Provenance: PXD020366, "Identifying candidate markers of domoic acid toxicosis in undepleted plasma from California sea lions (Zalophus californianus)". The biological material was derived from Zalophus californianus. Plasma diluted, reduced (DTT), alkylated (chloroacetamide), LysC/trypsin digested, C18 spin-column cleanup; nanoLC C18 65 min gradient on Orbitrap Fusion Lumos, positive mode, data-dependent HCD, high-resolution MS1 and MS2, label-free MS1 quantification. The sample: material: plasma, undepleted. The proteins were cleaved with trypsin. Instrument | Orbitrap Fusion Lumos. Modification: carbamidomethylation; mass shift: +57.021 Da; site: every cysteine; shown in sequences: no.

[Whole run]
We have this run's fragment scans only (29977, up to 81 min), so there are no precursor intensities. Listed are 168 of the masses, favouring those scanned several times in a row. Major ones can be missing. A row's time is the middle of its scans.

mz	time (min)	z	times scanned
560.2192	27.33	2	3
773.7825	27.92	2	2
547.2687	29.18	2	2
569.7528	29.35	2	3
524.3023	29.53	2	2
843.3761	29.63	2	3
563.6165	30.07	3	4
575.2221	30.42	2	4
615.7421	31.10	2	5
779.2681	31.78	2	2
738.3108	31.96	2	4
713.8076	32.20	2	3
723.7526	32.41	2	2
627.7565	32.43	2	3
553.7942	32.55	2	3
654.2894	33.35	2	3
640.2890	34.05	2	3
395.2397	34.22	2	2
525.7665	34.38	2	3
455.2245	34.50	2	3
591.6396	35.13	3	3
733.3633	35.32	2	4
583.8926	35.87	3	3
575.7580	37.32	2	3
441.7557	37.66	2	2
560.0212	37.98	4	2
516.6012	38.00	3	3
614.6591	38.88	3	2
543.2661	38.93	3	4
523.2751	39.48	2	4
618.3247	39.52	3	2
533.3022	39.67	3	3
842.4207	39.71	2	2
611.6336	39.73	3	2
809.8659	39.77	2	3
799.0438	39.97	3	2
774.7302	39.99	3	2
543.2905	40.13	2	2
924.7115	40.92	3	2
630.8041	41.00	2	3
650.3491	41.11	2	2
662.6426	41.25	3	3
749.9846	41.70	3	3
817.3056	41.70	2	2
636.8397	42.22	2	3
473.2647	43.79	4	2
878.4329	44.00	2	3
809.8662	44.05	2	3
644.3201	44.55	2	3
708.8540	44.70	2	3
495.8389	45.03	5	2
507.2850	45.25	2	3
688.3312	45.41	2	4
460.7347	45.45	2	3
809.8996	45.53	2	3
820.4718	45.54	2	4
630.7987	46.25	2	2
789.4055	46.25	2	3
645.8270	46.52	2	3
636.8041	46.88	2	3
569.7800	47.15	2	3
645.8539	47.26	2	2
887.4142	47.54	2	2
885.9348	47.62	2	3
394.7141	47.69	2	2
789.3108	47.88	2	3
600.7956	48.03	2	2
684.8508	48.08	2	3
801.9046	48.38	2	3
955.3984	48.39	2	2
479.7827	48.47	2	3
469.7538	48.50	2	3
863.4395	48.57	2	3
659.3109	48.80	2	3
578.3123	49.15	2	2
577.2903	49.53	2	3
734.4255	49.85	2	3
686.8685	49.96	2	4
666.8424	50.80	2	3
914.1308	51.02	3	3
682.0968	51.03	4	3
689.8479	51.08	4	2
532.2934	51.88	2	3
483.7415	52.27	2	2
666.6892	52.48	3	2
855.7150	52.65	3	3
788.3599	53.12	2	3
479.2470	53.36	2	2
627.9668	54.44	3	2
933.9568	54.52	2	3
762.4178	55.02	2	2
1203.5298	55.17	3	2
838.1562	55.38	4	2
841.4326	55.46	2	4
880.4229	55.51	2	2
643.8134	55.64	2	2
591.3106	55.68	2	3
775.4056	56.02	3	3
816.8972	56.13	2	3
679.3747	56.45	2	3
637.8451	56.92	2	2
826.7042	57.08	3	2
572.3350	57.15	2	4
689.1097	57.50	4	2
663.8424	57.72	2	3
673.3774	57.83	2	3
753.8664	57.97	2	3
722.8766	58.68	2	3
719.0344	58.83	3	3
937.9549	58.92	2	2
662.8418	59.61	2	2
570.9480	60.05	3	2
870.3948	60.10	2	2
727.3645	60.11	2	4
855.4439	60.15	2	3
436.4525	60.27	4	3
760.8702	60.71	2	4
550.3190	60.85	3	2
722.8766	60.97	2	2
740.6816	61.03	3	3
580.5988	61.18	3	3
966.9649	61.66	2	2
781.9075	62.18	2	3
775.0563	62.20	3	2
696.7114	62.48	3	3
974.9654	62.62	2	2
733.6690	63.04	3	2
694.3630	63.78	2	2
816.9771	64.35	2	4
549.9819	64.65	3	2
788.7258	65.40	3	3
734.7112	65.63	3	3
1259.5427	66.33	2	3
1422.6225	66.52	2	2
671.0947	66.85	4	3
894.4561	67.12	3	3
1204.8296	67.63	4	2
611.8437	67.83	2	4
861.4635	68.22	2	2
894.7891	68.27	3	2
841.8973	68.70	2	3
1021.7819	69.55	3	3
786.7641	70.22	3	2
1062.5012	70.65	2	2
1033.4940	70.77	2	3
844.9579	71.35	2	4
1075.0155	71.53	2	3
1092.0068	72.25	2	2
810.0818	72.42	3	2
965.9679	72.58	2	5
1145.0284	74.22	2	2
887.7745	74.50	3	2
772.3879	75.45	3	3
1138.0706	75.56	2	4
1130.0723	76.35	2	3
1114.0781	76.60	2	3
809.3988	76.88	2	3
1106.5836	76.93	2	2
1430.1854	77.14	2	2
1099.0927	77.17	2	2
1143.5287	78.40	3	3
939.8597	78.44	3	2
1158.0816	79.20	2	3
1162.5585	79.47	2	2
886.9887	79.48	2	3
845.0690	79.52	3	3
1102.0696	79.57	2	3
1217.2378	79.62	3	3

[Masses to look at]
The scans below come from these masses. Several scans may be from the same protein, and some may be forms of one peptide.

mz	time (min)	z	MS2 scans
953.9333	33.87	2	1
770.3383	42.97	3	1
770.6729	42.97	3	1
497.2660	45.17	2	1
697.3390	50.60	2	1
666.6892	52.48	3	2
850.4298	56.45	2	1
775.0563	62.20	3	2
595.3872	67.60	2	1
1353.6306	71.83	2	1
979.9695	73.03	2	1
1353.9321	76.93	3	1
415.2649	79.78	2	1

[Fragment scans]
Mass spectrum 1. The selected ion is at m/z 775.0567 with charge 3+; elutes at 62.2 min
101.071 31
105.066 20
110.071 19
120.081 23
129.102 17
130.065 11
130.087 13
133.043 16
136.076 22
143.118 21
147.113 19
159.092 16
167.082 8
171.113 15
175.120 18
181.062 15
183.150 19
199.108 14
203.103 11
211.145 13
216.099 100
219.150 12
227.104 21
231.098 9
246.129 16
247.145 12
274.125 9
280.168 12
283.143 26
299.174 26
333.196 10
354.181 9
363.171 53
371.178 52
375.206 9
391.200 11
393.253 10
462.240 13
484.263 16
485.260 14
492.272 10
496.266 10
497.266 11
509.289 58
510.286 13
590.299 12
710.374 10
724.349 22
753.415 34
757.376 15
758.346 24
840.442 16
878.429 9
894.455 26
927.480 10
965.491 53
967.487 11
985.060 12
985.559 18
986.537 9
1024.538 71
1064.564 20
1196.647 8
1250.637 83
Rank 1: SQFVQPICLPEPSSPFPAGHK [0.99]
Peak labels: y1 at 147.113 | y5 at 509.289 | y7 at 753.415 | y8 at 840.442 | y9 at 927.480 | y10 at 1024.538 | y12 at 1250.637 | b2 at 216.099 | b3 at 363.171 | b4 at 462.240 | b5 at 590.299 | y1-H2O at 129.102 | y1-NH3 at 130.087 | internal-PIC at 371.178 | internal-QFV at 375.206 | internal-PICL at 484.263 | immonium Q at 101.071 | immonium H at 110.071 | immonium F at 120.081 | immonium C(cam) at 133.043

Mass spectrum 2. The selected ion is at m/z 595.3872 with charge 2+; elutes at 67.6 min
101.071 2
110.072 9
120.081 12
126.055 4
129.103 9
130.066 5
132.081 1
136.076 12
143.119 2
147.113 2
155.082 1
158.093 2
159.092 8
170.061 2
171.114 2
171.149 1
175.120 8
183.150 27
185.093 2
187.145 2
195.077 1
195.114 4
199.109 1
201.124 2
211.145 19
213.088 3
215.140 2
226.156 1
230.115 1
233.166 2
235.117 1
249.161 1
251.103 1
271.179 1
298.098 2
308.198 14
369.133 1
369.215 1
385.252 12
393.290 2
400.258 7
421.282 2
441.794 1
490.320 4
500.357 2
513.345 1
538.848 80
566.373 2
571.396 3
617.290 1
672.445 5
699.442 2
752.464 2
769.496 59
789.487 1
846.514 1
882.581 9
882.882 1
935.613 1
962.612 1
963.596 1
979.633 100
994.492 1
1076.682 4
Rank 1: IPPLPTAVLLR [0.99]
Peak labels: y1 at 175.120 | y4 at 500.357 | y5 at 571.396 | y6 at 672.445 | y7 at 769.496 | y7++ at 385.252 | y8 at 882.581 | y8++ at 441.794 | y9 at 979.633 | y9++ at 490.320 | y10 at 1076.682 | y10++ at 538.848 | b2 at 211.145 | b3 at 308.198 | b4 at 421.282 | b8 at 789.487 | y1-NH3 at 158.093 | y2-NH3 at 271.179 | y7-NH3 at 752.464 | y9-NH3 at 962.612 | a2 at 183.150 | a4 at 393.290 | internal-AV-CO at 143.119 | internal-AV at 171.114 | internal-PP at 195.114 | internal-PT at 199.109 | internal-PTAV at 369.215
Another precursor seems to contribute: ETLFSVIPGVK, 2+, precursor 595.35. Ions: y1 at 147.113 | y4 at 400.258 | y5 at 513.345 | y7 at 699.442 | y8 at 846.514

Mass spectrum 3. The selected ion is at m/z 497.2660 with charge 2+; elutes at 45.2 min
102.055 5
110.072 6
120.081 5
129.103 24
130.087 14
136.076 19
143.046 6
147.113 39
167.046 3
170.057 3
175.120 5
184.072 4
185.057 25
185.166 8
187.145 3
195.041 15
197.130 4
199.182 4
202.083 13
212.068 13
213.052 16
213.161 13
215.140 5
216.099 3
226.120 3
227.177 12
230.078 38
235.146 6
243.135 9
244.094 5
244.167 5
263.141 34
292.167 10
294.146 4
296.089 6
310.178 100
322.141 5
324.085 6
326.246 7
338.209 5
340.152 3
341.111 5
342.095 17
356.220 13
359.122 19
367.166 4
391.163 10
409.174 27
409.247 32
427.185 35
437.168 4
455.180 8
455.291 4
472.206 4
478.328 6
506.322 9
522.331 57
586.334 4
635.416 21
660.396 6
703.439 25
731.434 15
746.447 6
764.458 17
Rank 1: DNEILVYK [0.99]
Peak labels: y1 at 147.113 | y2 at 310.178 | y3 at 409.247 | y4 at 522.331 | y5 at 635.416 | y6 at 764.458 | b2 at 230.078 | b3 at 359.122 | b4 at 472.206 | y1-H2O at 129.103 | y1-NH3 at 130.087 | y2-H2O at 292.167 | y6-H2O at 746.447 | b2-H2O at 212.068 | b2-NH3 at 213.052 | b3-H2O at 341.111 | b3-NH3 at 342.095 | b4-NH3 at 455.180 | a2 at 202.083 | internal-LV-CO at 185.166 | internal-IL-CO at 199.182 | internal-LV at 213.161 | internal-EI-CO at 215.140 | internal-NE-CO at 216.099 | internal-IL at 227.177 | internal-VY-CO at 235.146 | internal-EI at 243.135 | internal-NE at 244.094 | internal-VY at 263.141 | internal-ILV at 326.246 | internal-EIL-H2O at 338.209 | internal-EIL at 356.220 | internal-EILV at 455.291 | immonium E at 102.055 | immonium Y at 136.076

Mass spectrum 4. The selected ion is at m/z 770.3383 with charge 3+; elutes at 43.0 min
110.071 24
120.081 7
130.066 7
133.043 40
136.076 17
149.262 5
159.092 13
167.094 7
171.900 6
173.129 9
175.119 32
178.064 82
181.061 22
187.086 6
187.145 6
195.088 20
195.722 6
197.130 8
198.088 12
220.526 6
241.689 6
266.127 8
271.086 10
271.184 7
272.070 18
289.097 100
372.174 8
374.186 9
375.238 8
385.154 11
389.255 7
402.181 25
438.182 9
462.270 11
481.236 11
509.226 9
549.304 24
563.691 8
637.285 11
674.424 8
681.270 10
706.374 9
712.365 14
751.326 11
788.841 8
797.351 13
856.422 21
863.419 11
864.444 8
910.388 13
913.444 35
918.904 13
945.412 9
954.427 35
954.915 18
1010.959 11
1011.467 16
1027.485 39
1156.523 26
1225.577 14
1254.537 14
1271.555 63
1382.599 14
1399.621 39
Rank 1: CQIAGWGHQDENGSGYSSSLR [0.99]
Peak labels: y1 at 175.119 | y3 at 375.238 | y4 at 462.270 | y5 at 549.304 | y6 at 712.365 | y8 at 856.422 | y9 at 913.444 | y10 at 1027.485 | y11 at 1156.523 | y12 at 1271.555 | y13 at 1399.621 | y15++ at 797.351 | y17++ at 918.904 | y18++ at 954.427 | y19++ at 1010.959 | b2 at 289.097 | b3 at 402.181 | y12-NH3 at 1254.537 | y13-NH3 at 1382.599 | y15-NH3++ at 788.841 | y18-H2O++ at 945.412 | b2-H2O at 271.086 | b2-NH3 at 272.070 | b3-NH3 at 385.154 | a1 at 133.043 | a3 at 374.186 | internal-GH-CO at 167.094 | internal-GH at 195.088 | internal-HQ at 266.127 | internal-WGHQ at 509.226 | immonium H at 110.071 | immonium Y at 136.076 | immonium W at 159.092 | y19++ M+1 at 1011.467

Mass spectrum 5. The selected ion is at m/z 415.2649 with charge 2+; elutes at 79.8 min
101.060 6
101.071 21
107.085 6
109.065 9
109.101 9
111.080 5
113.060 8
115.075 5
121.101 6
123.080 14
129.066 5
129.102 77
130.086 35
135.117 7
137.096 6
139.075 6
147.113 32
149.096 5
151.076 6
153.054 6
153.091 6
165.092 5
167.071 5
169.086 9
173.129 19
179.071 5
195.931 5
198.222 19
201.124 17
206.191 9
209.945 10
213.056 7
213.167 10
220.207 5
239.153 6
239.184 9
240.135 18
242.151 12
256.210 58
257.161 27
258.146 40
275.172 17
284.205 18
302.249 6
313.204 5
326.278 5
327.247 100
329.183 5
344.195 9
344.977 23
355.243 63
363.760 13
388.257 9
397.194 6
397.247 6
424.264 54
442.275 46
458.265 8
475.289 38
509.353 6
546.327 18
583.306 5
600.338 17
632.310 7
Rank 1: unknown

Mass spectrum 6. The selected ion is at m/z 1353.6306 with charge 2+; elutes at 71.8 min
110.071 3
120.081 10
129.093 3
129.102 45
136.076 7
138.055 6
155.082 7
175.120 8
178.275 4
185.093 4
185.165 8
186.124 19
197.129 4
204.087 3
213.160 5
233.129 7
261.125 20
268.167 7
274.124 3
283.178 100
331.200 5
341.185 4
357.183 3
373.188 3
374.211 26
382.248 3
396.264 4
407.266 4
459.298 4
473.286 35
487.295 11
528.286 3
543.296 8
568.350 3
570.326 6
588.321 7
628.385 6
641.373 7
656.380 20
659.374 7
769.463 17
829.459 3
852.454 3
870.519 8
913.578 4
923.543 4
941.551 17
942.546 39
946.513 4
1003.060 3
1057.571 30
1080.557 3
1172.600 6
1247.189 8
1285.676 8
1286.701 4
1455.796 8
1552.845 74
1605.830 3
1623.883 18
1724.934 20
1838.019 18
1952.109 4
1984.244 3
Rank 1: no reliable match

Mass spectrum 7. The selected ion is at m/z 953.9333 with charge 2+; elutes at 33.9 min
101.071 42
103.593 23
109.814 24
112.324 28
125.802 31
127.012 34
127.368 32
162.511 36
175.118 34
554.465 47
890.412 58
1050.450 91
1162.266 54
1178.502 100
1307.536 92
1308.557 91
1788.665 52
Rank 1: VSQGQVEQCECAGGQIR as its M+1 isotope [0.90]
Peak labels: y1 at 175.118 | y8 at 890.412 | y9 at 1050.450 | y10 at 1178.502 | y11 at 1307.536 | immonium Q at 101.071

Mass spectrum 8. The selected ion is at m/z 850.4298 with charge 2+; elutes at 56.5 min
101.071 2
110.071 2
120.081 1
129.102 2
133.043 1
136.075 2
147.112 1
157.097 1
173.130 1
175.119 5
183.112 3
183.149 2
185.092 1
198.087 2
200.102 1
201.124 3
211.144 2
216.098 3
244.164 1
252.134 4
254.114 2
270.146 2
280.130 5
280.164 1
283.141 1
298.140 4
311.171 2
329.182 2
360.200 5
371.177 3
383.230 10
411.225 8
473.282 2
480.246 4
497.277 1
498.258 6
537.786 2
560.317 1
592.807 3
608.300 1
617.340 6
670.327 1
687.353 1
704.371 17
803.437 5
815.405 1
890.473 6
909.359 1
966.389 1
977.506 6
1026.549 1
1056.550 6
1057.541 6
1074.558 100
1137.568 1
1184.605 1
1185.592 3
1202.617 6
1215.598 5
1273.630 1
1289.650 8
Rank 1: unidentified

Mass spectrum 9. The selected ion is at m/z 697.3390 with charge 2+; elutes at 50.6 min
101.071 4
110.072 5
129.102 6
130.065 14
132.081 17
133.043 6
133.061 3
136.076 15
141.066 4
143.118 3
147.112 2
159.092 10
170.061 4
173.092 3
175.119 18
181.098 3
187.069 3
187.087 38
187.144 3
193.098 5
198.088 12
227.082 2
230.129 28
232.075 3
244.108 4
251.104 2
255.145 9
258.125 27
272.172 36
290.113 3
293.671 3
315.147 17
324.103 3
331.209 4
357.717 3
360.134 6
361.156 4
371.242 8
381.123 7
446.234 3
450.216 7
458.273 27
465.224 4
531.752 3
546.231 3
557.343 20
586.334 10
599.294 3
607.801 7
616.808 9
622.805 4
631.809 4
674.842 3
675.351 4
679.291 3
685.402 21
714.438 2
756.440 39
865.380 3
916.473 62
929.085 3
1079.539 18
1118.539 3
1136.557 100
Rank 1: AWGYCAQVSVPR [0.99]
Peak labels: y1 at 175.119 | y2 at 272.172 | y3 at 371.242 | y4 at 458.273 | y5 at 557.343 | y6 at 685.402 | y7 at 756.440 | y8 at 916.473 | y9 at 1079.539 | y10 at 1136.557 | b2 at 258.125 | b3 at 315.147 | y2-NH3 at 255.145 | y9-NH3++ at 531.752 | y10-H2O at 1118.539 | a2 at 230.129 | internal-CA at 232.075 | internal-WG at 244.108 | internal-YC at 324.103 | internal-CAQ at 360.134 | internal-GYC at 381.123 | immonium Q at 101.071 | immonium C(cam) at 133.043 | immonium Y at 136.076 | immonium W at 159.092

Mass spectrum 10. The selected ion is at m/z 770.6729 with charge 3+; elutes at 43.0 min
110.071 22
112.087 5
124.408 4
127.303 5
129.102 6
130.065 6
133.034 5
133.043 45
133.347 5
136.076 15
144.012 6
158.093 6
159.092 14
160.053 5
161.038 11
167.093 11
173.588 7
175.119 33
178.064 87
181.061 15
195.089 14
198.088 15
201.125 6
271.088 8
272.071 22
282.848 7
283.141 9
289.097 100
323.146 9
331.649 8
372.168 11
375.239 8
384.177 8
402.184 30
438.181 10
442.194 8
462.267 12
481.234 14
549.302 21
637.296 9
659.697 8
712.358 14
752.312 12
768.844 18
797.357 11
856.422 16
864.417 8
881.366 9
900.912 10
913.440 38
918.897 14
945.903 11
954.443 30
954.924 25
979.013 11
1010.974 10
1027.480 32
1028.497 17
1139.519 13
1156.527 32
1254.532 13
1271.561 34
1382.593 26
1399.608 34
Rank 1: CQIAGWGHQDENGSGYSSSLR as its M+1 isotope [0.99]
Peak labels: y1 at 175.119 | y3 at 375.239 | y4 at 462.267 | y5 at 549.302 | y6 at 712.358 | y8 at 856.422 | y9 at 913.440 | y10 at 1027.480 | y11 at 1156.527 | y12 at 1271.561 | y13 at 1399.608 | y14++ at 768.844 | y15++ at 797.357 | y17++ at 918.897 | y19++ at 1010.974 | b2 at 289.097 | b3 at 402.184 | y1-NH3 at 158.093 | y12-NH3 at 1254.532 | y13-NH3 at 1382.593 | y16-H2O++ at 881.366 | y18-NH3++ at 945.903 | b2-H2O at 271.088 | b2-NH3 at 272.071 | b3-H2O at 384.177 | a1 at 133.043 | internal-GH-CO at 167.093 | internal-GH at 195.089 | internal-SL at 201.125 | internal-GHQ at 323.146 | internal-AGWG at 372.168 | immonium H at 110.071 | immonium R-NH3 at 112.087 | immonium Y at 136.076 | immonium W at 159.092

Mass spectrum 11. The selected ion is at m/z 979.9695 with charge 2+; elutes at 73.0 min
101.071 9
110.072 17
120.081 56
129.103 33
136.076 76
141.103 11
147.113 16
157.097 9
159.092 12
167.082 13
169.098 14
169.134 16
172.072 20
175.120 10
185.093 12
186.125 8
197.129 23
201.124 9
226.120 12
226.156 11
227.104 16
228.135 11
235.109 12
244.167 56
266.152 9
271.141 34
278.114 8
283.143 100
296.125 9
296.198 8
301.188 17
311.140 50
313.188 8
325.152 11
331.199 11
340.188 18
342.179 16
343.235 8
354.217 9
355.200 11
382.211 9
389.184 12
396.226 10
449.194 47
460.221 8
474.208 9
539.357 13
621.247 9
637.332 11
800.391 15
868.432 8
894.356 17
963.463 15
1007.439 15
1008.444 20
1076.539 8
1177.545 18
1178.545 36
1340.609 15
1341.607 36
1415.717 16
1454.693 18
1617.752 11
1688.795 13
Rank 1: NGVAYLYGIISWGDGCGR as its M+1 isotope [0.99]
Peak labels: y1 at 175.120 | y4 at 449.194 | y6 at 621.247 | y8 at 894.356 | y9 at 1007.439 | y11 at 1177.545 | y12 at 1340.609 | b2 at 172.072 | b3 at 271.141 | b4 at 342.179 | b4-NH3 at 325.152 | internal-GVA at 228.135 | immonium Y at 136.076 | immonium W at 159.092 | y9 M+1 at 1008.444 | y11 M+1 at 1178.545 | y12 M+1 at 1341.607

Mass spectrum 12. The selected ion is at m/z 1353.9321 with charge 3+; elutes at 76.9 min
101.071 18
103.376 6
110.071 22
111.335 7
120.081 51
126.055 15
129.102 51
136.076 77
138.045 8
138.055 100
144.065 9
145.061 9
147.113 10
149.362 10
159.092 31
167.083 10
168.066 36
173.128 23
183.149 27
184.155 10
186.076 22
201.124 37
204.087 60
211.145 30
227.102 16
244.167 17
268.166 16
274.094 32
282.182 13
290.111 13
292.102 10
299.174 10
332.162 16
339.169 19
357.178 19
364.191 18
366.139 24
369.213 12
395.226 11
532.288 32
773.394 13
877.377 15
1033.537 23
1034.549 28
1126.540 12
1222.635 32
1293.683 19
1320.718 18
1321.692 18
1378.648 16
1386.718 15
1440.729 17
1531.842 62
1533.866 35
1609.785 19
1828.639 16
Rank 1: unknown

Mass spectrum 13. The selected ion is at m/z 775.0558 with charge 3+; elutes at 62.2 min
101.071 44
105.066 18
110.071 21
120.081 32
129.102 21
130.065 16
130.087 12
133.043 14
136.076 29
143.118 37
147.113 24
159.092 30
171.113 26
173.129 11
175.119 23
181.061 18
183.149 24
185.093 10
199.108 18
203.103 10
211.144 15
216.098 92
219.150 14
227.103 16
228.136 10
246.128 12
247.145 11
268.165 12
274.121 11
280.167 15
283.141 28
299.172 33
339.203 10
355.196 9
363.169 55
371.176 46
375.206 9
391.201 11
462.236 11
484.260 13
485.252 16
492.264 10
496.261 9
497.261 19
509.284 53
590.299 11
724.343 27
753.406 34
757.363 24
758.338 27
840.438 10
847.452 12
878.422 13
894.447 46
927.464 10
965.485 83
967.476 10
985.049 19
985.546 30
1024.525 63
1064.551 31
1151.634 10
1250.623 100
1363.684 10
Same precursor as scan 1 and at about the same time. The peaks in common include that scan's b5, y1, y5, y7, y8, y9, y10 and y12.
Rank 1: SQFVQPICLPEPSSPFPAGHK [0.99]
Peak labels: y1 at 147.113 | y5 at 509.284 | y7 at 753.406 | y8 at 840.438 | y9 at 927.464 | y10 at 1024.525 | y12 at 1250.623 | y13 at 1363.684 | b2 at 216.098 | b3 at 363.169 | b4 at 462.236 | b5 at 590.299 | y1-H2O at 129.102 | y1-NH3 at 130.087 | y5-NH3 at 492.264 | internal-QPI at 339.203 | internal-PIC at 371.176 | internal-QFV at 375.206 | internal-PICL at 484.260 | immonium Q at 101.071 | immonium H at 110.071 | immonium F at 120.081 | immonium C(cam) at 133.043

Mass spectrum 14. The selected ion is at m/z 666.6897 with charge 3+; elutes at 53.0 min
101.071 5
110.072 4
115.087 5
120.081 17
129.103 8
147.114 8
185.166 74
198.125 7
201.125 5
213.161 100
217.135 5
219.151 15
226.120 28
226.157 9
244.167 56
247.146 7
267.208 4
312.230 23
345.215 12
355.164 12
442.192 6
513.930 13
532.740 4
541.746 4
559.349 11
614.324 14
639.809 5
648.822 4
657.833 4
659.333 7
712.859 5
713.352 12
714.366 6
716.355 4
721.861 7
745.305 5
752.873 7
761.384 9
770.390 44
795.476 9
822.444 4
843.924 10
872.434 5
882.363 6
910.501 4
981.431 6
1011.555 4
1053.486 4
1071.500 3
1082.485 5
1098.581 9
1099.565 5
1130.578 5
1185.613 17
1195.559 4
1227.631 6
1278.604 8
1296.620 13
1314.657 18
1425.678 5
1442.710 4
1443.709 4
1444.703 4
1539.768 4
Rank 1: VLVFPQESSTDHVTLTPK [0.99]
Peak labels: y1 at 147.114 | y2 at 244.167 | y3 at 345.215 | y5 at 559.349 | y7 at 795.476 | y8 at 910.501 | y9 at 1011.555 | y10 at 1098.581 | y11 at 1185.613 | y12 at 1314.657 | y12++ at 657.833 | y13 at 1442.710 | y13++ at 721.861 | y14 at 1539.768 | y14++ at 770.390 | y15++ at 843.924 | b2 at 213.161 | b3 at 312.230 | y1-H2O at 129.103 | y2-H2O at 226.157 | y12-H2O++ at 648.822 | y13-NH3 at 1425.678 | y13-H2O++ at 712.859 | y13-NH3++ at 713.352 | y14-H2O++ at 761.384 | a2 at 185.166 | internal-PQ-CO at 198.125 | internal-VT at 201.125 | internal-VF-CO at 219.151 | internal-PQ at 226.120 | internal-VF at 247.146 | internal-PQE at 355.164 | internal-PQES at 442.192 | immonium Q at 101.071 | immonium H at 110.072 | immonium F at 120.081 | y13 M+1 at 1443.709 | y13 M+2 at 1444.703

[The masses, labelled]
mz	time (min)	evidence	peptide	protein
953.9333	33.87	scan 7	VSQGQVEQCECAGGQIR as its M+1 isotope	HGFAC
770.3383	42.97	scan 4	CQIAGWGHQDENGSGYSSSLR	HGFAC
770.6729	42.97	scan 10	CQIAGWGHQDENGSGYSSSLR as its M+1 isotope	HGFAC
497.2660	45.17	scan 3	DNEILVYK	APCS
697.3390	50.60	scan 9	AWGYCAQVSVPR	HGFAC
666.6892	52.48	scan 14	VLVFPQESSTDHVTLTPK	APCS
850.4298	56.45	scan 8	unlabelled	-
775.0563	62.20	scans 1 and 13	SQFVQPICLPEPSSPFPAGHK	HGFAC
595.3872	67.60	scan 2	IPPLPTAVLLR	HGFAC
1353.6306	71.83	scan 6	unlabelled	-
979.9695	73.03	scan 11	NGVAYLYGIISWGDGCGR as its M+1 isotope	HGFAC
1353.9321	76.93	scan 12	unlabelled	-
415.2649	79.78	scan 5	unlabelled	-

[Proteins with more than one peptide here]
- Scans 1, 2, 4, 7, 9, 10, 11 and 13: 6 peptides of Serine protease HGFAC (HGFAC, A0A6P9FJN8). These scans cover residues 130-141, 206-222, 373-383, 515-556 and 608-625 of its 656 residues.
- Scans 3 and 14: 2 peptides of Pentraxin family member (APCS, A0A6J2ER31). These scans cover residues 27-44 and 77-84 of its 224 residues.